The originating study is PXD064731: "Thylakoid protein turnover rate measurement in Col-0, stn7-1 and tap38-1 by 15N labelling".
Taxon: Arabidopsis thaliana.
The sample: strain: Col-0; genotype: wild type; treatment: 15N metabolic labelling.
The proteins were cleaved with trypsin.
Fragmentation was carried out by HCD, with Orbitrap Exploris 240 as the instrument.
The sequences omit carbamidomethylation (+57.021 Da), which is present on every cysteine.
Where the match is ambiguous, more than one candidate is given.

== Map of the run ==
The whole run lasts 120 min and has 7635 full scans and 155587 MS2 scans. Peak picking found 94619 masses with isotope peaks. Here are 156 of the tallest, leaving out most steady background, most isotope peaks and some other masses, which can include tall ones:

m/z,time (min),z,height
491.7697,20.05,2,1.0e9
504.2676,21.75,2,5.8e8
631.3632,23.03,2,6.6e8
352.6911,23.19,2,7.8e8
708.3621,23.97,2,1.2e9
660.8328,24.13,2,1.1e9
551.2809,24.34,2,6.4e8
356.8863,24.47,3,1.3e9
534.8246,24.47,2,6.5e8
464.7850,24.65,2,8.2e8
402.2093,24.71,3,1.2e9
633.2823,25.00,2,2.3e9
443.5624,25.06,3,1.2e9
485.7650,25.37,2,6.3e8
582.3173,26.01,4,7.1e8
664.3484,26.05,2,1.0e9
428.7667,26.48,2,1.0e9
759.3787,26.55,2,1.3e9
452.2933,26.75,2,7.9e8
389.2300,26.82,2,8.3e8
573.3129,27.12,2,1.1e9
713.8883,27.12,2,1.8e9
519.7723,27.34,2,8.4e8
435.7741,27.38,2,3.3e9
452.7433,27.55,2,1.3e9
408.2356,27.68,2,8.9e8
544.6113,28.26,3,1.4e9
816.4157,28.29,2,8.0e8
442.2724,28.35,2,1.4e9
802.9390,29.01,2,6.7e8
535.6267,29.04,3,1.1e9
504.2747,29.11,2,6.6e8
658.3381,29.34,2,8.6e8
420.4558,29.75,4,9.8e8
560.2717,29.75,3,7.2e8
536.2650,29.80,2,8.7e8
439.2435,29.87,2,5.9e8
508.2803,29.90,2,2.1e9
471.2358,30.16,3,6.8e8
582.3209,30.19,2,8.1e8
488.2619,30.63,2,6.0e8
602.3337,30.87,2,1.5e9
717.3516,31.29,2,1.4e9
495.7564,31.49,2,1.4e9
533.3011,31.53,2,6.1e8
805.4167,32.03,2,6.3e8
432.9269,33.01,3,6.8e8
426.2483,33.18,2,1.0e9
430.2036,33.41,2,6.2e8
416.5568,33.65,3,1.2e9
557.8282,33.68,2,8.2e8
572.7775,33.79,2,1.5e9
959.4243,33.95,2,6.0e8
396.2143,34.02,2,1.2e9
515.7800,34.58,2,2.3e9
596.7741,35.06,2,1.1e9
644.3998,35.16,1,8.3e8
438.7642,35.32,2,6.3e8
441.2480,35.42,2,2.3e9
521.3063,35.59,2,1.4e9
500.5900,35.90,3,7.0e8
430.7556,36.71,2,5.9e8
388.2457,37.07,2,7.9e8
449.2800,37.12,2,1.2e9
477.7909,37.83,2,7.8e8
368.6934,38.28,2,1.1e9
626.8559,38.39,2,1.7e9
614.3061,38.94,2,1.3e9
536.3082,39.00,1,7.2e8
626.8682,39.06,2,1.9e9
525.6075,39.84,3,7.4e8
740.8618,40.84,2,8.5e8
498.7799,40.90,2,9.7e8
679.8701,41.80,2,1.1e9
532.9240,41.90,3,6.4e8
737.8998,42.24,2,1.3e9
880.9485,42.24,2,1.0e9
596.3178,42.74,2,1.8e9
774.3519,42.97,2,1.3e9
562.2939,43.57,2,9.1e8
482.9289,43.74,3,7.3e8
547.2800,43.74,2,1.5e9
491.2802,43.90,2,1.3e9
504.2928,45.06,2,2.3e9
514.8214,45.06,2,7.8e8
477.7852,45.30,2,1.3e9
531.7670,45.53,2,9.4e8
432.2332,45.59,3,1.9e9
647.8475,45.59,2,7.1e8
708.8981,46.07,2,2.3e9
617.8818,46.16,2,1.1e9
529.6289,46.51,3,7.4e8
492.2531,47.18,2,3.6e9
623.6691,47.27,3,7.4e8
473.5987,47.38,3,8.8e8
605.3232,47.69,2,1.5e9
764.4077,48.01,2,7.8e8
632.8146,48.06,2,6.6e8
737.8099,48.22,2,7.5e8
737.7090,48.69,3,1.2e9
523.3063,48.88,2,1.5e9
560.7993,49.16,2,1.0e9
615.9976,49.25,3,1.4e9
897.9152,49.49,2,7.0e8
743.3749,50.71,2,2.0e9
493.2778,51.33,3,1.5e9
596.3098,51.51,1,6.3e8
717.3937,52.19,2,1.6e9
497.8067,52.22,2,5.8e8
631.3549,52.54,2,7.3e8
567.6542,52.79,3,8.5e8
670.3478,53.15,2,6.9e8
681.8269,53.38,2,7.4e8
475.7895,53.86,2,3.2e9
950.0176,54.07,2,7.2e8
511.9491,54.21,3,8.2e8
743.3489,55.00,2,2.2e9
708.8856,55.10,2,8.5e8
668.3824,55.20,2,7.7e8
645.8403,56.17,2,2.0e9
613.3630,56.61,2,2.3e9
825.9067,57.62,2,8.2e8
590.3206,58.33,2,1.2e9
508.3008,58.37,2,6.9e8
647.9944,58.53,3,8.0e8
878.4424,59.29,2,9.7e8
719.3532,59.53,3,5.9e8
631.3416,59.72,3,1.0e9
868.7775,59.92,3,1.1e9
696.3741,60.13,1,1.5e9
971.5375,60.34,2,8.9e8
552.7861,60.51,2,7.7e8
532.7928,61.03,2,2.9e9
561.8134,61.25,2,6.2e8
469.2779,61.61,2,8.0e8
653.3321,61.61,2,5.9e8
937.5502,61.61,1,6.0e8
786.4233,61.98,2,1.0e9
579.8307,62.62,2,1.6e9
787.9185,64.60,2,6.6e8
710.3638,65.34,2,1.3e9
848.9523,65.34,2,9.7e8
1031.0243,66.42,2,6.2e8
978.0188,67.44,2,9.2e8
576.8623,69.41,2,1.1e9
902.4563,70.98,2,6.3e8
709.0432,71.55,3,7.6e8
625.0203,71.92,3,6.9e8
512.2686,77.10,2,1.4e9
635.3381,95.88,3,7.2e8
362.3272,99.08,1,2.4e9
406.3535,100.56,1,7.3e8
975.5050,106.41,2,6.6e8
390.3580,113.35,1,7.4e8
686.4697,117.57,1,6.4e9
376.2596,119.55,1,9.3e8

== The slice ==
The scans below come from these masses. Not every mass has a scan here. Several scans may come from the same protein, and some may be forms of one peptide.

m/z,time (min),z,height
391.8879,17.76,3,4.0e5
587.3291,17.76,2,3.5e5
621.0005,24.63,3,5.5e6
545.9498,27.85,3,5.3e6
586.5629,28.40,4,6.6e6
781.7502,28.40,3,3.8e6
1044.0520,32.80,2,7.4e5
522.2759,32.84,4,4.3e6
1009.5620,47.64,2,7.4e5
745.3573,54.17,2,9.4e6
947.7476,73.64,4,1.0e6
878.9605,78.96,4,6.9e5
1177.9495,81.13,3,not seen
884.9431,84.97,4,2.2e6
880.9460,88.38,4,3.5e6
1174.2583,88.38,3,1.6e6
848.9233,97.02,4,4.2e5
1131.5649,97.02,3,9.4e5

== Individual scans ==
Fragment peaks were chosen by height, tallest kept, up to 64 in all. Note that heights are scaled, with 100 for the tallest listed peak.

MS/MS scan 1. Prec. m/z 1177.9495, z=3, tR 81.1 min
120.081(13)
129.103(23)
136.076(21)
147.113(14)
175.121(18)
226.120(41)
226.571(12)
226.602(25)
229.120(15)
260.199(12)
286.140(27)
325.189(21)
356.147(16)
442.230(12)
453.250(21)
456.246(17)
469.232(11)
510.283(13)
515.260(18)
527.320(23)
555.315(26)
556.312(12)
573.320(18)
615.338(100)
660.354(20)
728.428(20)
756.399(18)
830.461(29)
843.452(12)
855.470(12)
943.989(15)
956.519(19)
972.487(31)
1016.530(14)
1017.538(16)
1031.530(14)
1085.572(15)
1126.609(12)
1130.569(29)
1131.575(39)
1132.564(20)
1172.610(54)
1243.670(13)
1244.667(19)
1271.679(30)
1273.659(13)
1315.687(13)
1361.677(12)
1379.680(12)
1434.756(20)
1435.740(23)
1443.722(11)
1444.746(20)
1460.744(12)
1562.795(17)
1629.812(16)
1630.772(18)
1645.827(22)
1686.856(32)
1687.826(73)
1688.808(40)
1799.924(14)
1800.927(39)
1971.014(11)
Peaks accounted for: 147.113 y_1 +K, 260.199 y_2 +I, 615.338 y_5 +PEE, 728.428 y_6 +I, 843.452 y_7 +D, 972.487 y_8 +E, 1085.572 y_9 +I, 1172.610 y_10 +S, 1271.679 y_11 +V, 1434.756 y_12 +Y, 1562.795 y_13 +Q, 943.989 y_16 2+ +PQV, 1031.530 b_9, 1361.677 b_12 +MQA, 1460.744 b_13 +V, 1645.827 b_15 +AN, 129.103 y_1-H2O, 1443.722 b_13-NH3, 325.189 int. PQV, 356.147 int. PEE, 453.250 int. PQVQ, 469.232 int. IPEE, 120.081 imm F, 136.076 imm Y
Suggested sequence: FKELVDDLAMQAVANPQVQYVSIEDIPEEIK
Confidence in the match: very high

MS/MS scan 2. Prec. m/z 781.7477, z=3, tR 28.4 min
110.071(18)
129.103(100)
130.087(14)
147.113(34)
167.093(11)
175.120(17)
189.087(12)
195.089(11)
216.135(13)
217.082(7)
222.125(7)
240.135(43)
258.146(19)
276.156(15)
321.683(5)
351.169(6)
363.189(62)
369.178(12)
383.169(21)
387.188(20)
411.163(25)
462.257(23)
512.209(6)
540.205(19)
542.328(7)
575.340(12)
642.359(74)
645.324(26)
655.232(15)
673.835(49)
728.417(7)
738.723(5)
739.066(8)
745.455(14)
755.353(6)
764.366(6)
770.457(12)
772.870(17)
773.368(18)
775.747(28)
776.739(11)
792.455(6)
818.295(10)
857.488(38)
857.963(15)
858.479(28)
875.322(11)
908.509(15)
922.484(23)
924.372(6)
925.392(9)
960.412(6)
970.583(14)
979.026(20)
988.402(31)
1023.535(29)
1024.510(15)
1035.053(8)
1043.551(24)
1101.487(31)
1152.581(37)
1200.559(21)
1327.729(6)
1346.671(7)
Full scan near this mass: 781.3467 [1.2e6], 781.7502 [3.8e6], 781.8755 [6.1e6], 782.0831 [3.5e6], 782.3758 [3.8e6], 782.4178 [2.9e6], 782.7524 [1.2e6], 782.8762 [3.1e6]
Peaks accounted for: 175.120 y_1 +R, 642.359 y_5, 321.683 y_5 2+, 770.457 y_6 +K, 857.488 y_7 +S, 970.583 y_8 +L, 542.328 y_9 2+ +L, 1327.729 y_11 +ED, 728.417 y_12 2+ +K, 857.963 y_14 2+ +MQ, 922.484 y_15 2+ +E, 979.026 y_16 2+ +I, 1043.551 y_17 2+ +E, 258.146 b_2 +EK, 387.188 b_3 +E, 240.135 b_2-H2O, 369.178 b_3-H2O, 775.747 prec-H2O 3+
Suggested sequence: EKEIEMQKEDLLSKPEQIR
Confidence in the match: very high

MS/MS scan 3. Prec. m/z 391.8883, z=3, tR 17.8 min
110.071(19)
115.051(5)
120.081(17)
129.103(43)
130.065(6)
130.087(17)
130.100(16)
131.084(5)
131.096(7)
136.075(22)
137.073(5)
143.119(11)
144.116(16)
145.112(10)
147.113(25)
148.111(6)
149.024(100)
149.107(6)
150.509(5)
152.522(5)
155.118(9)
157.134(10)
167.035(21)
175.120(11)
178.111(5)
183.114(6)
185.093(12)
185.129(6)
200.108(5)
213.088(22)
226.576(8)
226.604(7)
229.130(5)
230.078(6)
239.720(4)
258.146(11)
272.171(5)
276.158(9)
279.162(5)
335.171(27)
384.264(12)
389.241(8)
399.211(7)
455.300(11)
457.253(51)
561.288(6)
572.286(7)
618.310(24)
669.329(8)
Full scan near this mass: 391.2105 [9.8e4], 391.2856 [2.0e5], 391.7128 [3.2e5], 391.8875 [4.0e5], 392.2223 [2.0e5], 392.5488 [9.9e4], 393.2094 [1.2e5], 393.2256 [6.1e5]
Peaks accounted for: 147.113 y_1 +K, 276.158 y_2 +E, 389.241 y_3 +L, 561.288 y_5 +GD, 618.310 y_6 +G, 384.264 b_4, 455.300 b_5 +A, 129.103 y_1-H2O, 130.087 y_1-NH3, 258.146 y_2-H2O, 183.114 b_2-NH3, 148.111 b_3-H2O 2+, 230.078 int. GGD
Suggested sequence: KALAATGGDLEK
Confidence in the match: very high

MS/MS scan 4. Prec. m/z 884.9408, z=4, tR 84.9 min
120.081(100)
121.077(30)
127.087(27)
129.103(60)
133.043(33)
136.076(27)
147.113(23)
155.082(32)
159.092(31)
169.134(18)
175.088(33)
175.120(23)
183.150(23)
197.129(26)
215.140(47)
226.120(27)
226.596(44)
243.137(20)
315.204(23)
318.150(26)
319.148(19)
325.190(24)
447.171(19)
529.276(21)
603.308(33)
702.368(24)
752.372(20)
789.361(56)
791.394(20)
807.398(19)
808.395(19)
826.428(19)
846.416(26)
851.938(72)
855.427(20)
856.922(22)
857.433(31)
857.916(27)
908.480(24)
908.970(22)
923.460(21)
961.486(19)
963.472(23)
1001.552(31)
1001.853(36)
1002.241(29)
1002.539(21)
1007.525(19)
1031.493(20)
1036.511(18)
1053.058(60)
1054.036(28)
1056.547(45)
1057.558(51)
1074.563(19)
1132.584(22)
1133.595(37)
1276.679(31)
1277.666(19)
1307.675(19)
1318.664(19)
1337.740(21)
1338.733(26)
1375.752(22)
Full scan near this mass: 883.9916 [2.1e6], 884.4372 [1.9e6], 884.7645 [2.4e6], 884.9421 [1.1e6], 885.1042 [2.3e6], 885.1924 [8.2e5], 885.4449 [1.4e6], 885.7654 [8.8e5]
Peaks accounted for: 147.113 y_1 +K, 1276.679 y_11, 1375.752 y_12 +V, 826.428 y_14 2+ +YL, 1053.058 y_18 2+, 702.368 y_18 3+, 243.137 b_2 +EL, 129.103 y_1-H2O, 215.140 a_2, 133.043 imm C(cam), 136.076 imm Y
Suggested sequence: ELVDDLAM[+15.9949]QVAACPQVEYLVTEDVSEEIVKK
Confidence in the match: low

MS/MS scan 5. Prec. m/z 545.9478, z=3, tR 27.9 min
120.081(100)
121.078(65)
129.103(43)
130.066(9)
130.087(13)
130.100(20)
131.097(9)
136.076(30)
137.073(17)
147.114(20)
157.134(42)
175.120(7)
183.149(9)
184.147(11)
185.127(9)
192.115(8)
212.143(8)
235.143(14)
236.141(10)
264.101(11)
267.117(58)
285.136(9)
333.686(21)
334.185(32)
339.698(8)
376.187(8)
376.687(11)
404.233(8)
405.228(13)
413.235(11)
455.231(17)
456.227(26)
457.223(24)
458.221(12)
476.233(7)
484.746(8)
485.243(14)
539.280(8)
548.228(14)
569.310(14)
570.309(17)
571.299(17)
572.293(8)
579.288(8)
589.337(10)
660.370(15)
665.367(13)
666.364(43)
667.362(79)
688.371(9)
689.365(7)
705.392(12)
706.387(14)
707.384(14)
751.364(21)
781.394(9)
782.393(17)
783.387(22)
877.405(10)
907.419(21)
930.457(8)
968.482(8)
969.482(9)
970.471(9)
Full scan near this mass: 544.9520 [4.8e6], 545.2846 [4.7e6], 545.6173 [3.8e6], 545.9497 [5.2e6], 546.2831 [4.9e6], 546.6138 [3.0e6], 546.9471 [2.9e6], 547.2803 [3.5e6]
Peaks accounted for: 147.114 y_1 +K, 589.337 y_6, 660.370 y_7 +A, 877.405 b_8, 129.103 y_1-H2O, 130.087 y_1-NH3, 572.293 y_6-NH3, 120.081 imm F
Suggested sequence: KSQDFAAEVAAQTAAK
Confidence in the match: low
Could also be: QVQRLNDDPFTFR - very low

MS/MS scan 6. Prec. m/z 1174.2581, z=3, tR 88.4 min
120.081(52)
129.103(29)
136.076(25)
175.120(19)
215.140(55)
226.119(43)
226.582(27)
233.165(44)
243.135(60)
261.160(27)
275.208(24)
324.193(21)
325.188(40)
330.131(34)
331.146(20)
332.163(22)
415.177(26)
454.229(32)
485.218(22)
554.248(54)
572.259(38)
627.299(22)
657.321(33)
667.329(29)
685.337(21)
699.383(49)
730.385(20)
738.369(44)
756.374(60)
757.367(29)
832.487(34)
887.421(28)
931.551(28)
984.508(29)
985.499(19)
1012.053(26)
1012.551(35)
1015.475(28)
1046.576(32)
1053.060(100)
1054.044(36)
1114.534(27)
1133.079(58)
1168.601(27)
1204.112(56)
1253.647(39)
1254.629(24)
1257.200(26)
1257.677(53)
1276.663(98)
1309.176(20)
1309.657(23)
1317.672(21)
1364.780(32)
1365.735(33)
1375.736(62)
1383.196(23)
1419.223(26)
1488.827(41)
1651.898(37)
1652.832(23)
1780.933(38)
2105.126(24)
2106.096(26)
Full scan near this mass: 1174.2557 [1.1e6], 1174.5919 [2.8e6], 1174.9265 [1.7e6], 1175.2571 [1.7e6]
Peaks accounted for: 275.208 y_2 +KK, 832.487 y_7, 931.551 y_8 +V, 1046.576 y_9 +D, 1276.663 y_11 +TE, 1375.736 y_12 +V, 1488.827 y_13 +L, 1651.898 y_14 +Y, 1780.933 y_15 +E, 2105.126 y_18 +PQV, 1053.060 y_18 2+, 1133.079 y_19 2+ +C, 1168.601 y_20 2+ +A, 1204.112 y_21 2+ +A, 1253.647 y_22 2+ +V, 1317.672 y_23 2+ +Q, 1383.196 y_24 2+ +M, 243.135 b_2 +EL, 572.259 b_5 +VDD, 685.337 b_6 +L, 756.374 b_7 +A, 887.421 b_8 +M, 1015.475 b_9 +Q, 1114.534 b_10 +V, 129.103 y_1-H2O, 1309.176 y_23-NH3 2+, 324.193 b_3-H2O, 554.248 b_5-H2O, 667.329 b_6-H2O, 738.369 b_7-H2O, 215.140 a_2, 226.119 int. PQ, 325.188 int. PQV, 330.131 int. VDD, 331.146 int. AMQ, 454.229 int. PQVE, 485.218 int. CPQV, 730.385 int. PQVEYL, 136.076 imm Y
Suggested sequence: ELVDDLAMQVAACPQVEYLVTEDVSEEIVKK
Confidence in the match: very high

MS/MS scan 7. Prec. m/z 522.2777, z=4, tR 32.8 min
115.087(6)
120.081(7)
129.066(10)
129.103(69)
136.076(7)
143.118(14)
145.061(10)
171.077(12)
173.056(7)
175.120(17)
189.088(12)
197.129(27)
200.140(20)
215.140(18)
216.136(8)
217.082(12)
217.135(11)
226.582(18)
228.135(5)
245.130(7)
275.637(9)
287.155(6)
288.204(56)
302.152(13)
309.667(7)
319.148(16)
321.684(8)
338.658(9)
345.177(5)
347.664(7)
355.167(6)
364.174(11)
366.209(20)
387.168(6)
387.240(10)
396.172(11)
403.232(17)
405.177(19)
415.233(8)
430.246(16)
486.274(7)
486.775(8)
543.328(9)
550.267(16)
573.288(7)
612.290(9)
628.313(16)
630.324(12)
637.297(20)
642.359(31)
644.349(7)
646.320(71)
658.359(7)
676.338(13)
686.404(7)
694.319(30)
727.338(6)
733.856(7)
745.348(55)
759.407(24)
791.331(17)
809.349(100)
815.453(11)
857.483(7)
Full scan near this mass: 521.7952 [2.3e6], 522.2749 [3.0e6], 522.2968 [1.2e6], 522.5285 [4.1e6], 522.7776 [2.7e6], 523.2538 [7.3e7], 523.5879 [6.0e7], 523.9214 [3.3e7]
Relative to scan 2, the neutral mass is about 257.14 Da lighter. Shared peaks include scan 2's y_1, y_5, y_5 2+ and y_7.
Peaks accounted for: 175.120 y_1 +R, 288.204 y_2 +I, 642.359 y_5 +PEQ, 321.684 y_5 2+, 857.483 y_7 +SK, 215.140 a_2
Suggested sequence: EIEMQKEDLLSKPEQIR
Confidence in the match: high

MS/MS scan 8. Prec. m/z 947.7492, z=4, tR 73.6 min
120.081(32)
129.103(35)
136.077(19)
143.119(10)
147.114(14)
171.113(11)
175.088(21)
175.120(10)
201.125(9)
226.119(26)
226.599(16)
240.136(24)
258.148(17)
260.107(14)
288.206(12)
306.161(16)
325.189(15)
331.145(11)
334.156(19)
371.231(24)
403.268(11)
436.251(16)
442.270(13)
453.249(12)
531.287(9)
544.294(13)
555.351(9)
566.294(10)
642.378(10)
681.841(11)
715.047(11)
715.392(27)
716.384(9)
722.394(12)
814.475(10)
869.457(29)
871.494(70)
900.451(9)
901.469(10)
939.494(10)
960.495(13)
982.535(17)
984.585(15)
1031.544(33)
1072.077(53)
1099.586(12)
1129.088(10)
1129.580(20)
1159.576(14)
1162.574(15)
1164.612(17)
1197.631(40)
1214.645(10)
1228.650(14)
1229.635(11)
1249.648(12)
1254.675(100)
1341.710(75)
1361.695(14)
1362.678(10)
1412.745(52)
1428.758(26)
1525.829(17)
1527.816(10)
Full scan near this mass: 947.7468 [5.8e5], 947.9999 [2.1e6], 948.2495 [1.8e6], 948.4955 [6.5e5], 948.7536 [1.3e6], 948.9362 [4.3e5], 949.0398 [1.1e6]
Relative to scan 1, the neutral mass is about 256.14 Da heavier. The peaks in common include scan 1's b_9, b_12 and y_1. Moved by the same mass: that scan's y_5 to 871.494 (y_7 here), y_6 to 984.585 (y_8 here), y_7 to 1099.586 (y_9 here), y_8 to 1228.650 (y_10 here), y_9 to 1341.710 (y_11 here).
Peaks accounted for: 147.114 y_1 +K, 403.268 y_3 +KQ, 871.494 y_7, 436.251 y_7 2+, 984.585 y_8 +I, 1099.586 y_9 +D, 1228.650 y_10 +E, 1341.710 y_11 +I, 1428.758 y_12 +S, 1527.816 y_13 +V, 1072.077 y_18 2+, 715.047 y_18 3+, 1129.088 y_19 2+ +N, 1164.612 y_20 2+ +A, 1249.648 y_22 2+ +AV, 960.495 b_8, 1031.544 b_9 +A, 1162.574 b_10 +M, 1361.695 b_12 +QA, 129.103 y_1-H2O, 258.148 y_2-NH3, 901.469 y_15-NH3 2+, 143.119 int. AV-CO, 171.113 int. AV, 201.125 int. SI, 226.119 int. PQ, 260.107 int. MQ, 325.189 int. PQV, 331.145 int. AMQ, 371.231 int. KEL, 453.249 int. PQVQ, 120.081 imm F, 136.077 imm Y, 1129.580 y_19 2+ M+1
Suggested sequence: FKELVDDLAMQAVANPQVQYVSIEDIPEEIKQK
Confidence in the match: very high

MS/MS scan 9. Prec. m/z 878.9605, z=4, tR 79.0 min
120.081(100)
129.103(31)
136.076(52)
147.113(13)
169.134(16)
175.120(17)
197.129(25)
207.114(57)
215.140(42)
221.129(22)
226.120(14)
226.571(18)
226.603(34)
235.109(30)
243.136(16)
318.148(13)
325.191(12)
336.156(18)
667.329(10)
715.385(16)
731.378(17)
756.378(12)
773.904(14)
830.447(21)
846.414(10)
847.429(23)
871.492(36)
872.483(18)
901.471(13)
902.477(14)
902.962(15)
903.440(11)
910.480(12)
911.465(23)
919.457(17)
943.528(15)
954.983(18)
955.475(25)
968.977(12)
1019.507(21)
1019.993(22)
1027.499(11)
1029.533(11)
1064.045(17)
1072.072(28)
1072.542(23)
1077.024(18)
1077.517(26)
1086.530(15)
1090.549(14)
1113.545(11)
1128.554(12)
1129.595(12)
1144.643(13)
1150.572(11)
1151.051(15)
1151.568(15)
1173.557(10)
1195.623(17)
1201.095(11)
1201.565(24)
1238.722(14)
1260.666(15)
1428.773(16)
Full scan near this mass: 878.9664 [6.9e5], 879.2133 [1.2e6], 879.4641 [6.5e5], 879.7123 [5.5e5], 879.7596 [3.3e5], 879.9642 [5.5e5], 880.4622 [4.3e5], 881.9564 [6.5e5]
Compared with scan 8, the neutral mass is about 275.15 Da lighter. Recurring here: scan 8's y_1, y_7, y_12 and y_18 2+. Moved by the same mass: scan 8's b_9 to 756.378 (b_7 here), b_12 to 1086.530 (b_10 here).
Peaks accounted for: 147.113 y_1 +K, 871.492 y_7, 1428.773 y_12, 1072.072 y_18 2+, 1019.507 y_27 3+, 243.136 b_2 +EL, 756.378 b_7, 1086.530 b_10 +MQA, 129.103 y_1-H2O, 901.471 y_15-NH3 2+, 667.329 b_6-H2O, 215.140 a_2, 715.385 int. PQVQYV, 136.076 imm Y
Suggested sequence: ELVDDLAMQAVANPQVQYVSIEDIPEEIKQK
Confidence in the match: high

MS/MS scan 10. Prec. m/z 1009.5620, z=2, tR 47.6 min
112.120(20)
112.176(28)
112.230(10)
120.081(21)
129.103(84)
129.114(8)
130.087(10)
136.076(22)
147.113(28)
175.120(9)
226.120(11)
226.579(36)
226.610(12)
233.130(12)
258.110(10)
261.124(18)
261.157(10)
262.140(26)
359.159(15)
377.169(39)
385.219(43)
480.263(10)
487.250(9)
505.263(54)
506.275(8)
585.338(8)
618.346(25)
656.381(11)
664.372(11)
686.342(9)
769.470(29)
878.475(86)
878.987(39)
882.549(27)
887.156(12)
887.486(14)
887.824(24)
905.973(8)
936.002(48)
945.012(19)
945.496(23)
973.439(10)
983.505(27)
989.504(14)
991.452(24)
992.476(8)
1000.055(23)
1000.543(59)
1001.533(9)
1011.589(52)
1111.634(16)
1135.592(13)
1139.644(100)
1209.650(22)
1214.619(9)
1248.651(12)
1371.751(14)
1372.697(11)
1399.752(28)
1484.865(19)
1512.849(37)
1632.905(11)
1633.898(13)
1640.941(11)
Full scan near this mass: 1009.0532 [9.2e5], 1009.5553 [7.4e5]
Peaks accounted for: 147.113 y_1 +K, 262.140 y_2 +D, 377.169 y_3 +D, 505.263 y_4 +K, 618.346 y_5 +I, 878.475 y_7 +PY, 1248.651 y_10 +LEQ, 1632.905 y_14, 385.219 b_3 +RLD, 585.338 b_5 +SL, 656.381 b_6 +A, 769.470 b_7 +L, 882.549 b_8 +L, 1011.589 b_9 +E, 1139.644 b_10 +Q, 1399.752 b_12 +PY, 1512.849 b_13 +I, 1640.941 b_14 +K, 936.002 b_16 2+ +DD, 129.103 y_1-H2O, 130.087 y_1-NH3, 359.159 y_3-H2O, 487.250 y_4-H2O, 989.504 y_8-NH3, 129.114 a_1, 1000.055 prec-H2O 2+, 1000.543 prec-NH3 2+, 226.120 int. QP, 233.130 int. PY-CO, 258.110 int. EQ, 261.124 int. PY, 136.076 imm Y, 1633.898 y_14 M+1
Suggested sequence: RLDSLALLEQPYIKDDK via the M+1 peak
Confidence in the match: very high

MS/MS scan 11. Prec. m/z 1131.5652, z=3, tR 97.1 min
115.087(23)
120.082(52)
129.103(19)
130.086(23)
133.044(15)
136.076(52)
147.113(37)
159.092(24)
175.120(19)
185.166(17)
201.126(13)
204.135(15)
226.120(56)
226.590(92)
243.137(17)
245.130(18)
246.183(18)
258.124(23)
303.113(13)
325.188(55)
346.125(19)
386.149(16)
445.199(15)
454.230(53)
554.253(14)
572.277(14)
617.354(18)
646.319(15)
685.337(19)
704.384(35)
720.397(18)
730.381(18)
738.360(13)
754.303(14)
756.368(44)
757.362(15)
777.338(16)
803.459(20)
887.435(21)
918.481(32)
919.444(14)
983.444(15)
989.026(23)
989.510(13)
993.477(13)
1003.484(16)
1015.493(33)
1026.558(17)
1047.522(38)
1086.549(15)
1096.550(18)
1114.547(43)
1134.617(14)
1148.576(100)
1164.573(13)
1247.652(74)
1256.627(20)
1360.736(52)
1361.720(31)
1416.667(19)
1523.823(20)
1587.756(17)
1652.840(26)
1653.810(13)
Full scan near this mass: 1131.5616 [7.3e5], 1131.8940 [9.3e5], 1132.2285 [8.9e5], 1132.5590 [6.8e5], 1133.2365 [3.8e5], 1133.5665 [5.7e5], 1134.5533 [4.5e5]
Compared with scan 6, this peptide measures about 128.08 Da lighter. Shared peaks include scan 6's b_2, b_6, b_7, b_8, b_9 and b_10. Shifted by that mass: that scan's y_8 to 803.459 (y_7 here), y_9 to 918.481 (y_8 here), y_11 to 1148.576 (y_10 here), y_12 to 1247.652 (y_11 here), y_13 to 1360.736 (y_12 here).
Peaks accounted for: 147.113 y_1 +K, 246.183 y_2 +V, 617.354 y_5 +EEI, 704.384 y_6 +S, 803.459 y_7 +V, 918.481 y_8 +D, 1047.522 y_9 +E, 1148.576 y_10 +T, 1247.652 y_11 +V, 1360.736 y_12 +L, 1523.823 y_13 +Y, 1652.840 y_14 +E, 989.026 y_17 2+ +PQV, 243.137 b_2 +EL, 685.337 b_6, 756.368 b_7 +A, 887.435 b_8 +M, 1015.493 b_9 +Q, 1114.547 b_10 +V, 1256.627 b_12 +AA, 1416.667 b_13 +C, 129.103 y_1-H2O, 130.086 y_1-NH3, 554.253 b_5-H2O, 738.360 b_7-H2O, 1096.550 b_10-H2O, 201.126 int. VT, 226.120 int. PQ, 303.113 int. AAC, 325.188 int. PQV, 346.125 int. TED, 386.149 int. CPQ, 445.199 int. VTED, 454.230 int. PQVE, 730.381 int. PQVEYL, 133.044 imm C(cam), 136.076 imm Y
Suggested sequence: ELVDDLAMQVAACPQVEYLVTEDVSEEIVK
Confidence in the match: very high

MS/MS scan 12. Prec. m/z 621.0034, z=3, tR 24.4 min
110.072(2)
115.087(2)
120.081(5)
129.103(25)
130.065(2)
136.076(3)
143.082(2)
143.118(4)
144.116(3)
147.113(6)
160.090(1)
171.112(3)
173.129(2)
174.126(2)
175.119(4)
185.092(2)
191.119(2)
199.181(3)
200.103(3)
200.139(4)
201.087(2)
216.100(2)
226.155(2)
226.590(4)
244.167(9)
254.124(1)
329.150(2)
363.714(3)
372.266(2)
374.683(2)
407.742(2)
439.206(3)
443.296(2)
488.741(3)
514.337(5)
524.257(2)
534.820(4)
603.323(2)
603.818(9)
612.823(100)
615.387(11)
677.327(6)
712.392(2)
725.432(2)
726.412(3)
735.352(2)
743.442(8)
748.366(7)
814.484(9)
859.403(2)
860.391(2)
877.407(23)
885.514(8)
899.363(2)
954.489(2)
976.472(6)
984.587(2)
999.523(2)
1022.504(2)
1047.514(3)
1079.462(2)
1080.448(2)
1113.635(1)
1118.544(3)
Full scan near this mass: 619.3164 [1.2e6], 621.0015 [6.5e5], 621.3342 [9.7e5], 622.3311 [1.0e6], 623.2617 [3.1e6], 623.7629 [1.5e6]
Peaks accounted for: 147.113 y_1 +K, 244.167 y_2 +P, 372.266 y_3 +K, 443.296 y_4 +A, 514.337 y_5 +A, 615.387 y_6 +T, 743.442 y_7 +Q, 814.484 y_8 +A, 407.742 y_8 2+, 885.514 y_9 +A, 984.587 y_10 +V, 1113.635 y_11 +E, 677.327 b_6, 748.366 b_7 +A, 374.683 b_7 2+, 877.407 b_8 +E, 439.206 b_8 2+, 976.472 b_9 +V, 488.741 b_9 2+, 1047.514 b_10 +A, 524.257 b_10 2+, 1118.544 b_11 +A, 129.103 y_1-H2O, 226.155 y_2-H2O, 725.432 y_7-H2O, 726.412 y_7-NH3, 363.714 y_7-NH3 2+, 859.403 b_8-H2O, 860.391 b_8-NH3, 120.081 imm F
Suggested sequence: KSQDFAAEVAAQTAAKPK
Confidence in the match: very high

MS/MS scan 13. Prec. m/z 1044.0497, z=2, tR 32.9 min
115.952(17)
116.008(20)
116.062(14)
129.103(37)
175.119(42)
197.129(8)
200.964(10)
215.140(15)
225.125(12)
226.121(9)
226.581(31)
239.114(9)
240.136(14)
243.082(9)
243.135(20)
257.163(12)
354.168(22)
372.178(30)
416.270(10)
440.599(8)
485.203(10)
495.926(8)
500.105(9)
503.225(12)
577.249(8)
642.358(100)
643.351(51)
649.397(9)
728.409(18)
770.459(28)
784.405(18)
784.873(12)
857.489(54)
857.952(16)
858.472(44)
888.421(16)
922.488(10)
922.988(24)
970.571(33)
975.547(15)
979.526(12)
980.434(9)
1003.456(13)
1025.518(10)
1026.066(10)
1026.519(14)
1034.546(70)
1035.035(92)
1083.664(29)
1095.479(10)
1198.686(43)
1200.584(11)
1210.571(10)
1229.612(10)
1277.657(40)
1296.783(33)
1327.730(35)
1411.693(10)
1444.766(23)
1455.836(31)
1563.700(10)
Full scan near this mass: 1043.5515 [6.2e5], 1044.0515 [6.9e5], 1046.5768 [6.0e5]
Peaks accounted for: 175.119 y_1 +R, 416.270 y_3 +QI, 642.358 y_5 +PE, 770.459 y_6 +K, 857.489 y_7 +S, 970.571 y_8 +L, 1083.664 y_9 +L, 1198.686 y_10 +D, 1327.730 y_11 +E, 1455.836 y_12 +K, 728.409 y_12 2+, 857.952 y_14 2+ +MQ, 922.488 y_15 2+ +E, 243.135 b_2 +EI, 372.178 b_3 +E, 503.225 b_4 +M, 888.421 b_7 +QKE, 1003.456 b_8 +D, 1229.612 b_10 +LL, 1444.766 b_12 +SK, 225.125 b_2-H2O, 354.168 b_3-H2O, 485.203 b_4-H2O, 215.140 a_2, 1034.546 prec-H2O 2+, 1035.035 prec-NH3 2+, 257.163 int. QK, 922.988 y_15 2+ M+1
Suggested sequence: EIEMQKEDLLSKPEQIR via the M+1 peak
Confidence in the match: very high

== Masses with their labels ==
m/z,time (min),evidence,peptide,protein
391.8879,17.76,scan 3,KALAATGGDLEK,PETs
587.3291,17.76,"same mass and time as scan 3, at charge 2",KALAATGGDLEK,PETs
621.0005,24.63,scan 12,KSQDFAAEVAAQTAAKPK,PETs
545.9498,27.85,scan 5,KSQDFAAEVAAQTAAK (uncertain),"PETs, if the peptide is right"
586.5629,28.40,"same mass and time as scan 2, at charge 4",EKEIEMQKEDLLSKPEQIR,PETs
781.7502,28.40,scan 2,EKEIEMQKEDLLSKPEQIR,PETs
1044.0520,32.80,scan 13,EIEMQKEDLLSKPEQIR via the M+1 peak,PETs
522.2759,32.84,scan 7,EIEMQKEDLLSKPEQIR,PETs
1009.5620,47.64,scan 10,RLDSLALLEQPYIKDDK via the M+1 peak,PETs
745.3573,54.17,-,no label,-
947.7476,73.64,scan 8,FKELVDDLAMQAVANPQVQYVSIEDIPEEIKQK,PETs
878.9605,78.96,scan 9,ELVDDLAMQAVANPQVQYVSIEDIPEEIKQK,PETs
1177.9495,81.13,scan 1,FKELVDDLAMQAVANPQVQYVSIEDIPEEIK,PETs
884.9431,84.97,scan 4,ELVDDLAM[+15.9949]QVAACPQVEYLVTEDVSEEIVKK (uncertain),"PETs, if the peptide is right"
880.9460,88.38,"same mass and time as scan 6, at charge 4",ELVDDLAMQVAACPQVEYLVTEDVSEEIVKK,PETs
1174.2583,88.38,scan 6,ELVDDLAMQVAACPQVEYLVTEDVSEEIVKK,PETs
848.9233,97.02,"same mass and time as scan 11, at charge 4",ELVDDLAMQVAACPQVEYLVTEDVSEEIVK,PETs
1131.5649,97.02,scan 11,ELVDDLAMQVAACPQVEYLVTEDVSEEIVK,PETs

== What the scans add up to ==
- Scans 1, 2, 3, 6, 7, 8, 9, 10, 11, 12 and 13: 10 peptides of Polyprotein of EF-Ts, chloroplastic (PETs, Q9SZD6). These scans cover residues 607-656, 667-683, 718-735, 778-789 and 843-875 of its 953 residues. Scans 4 and 5 may belong here too.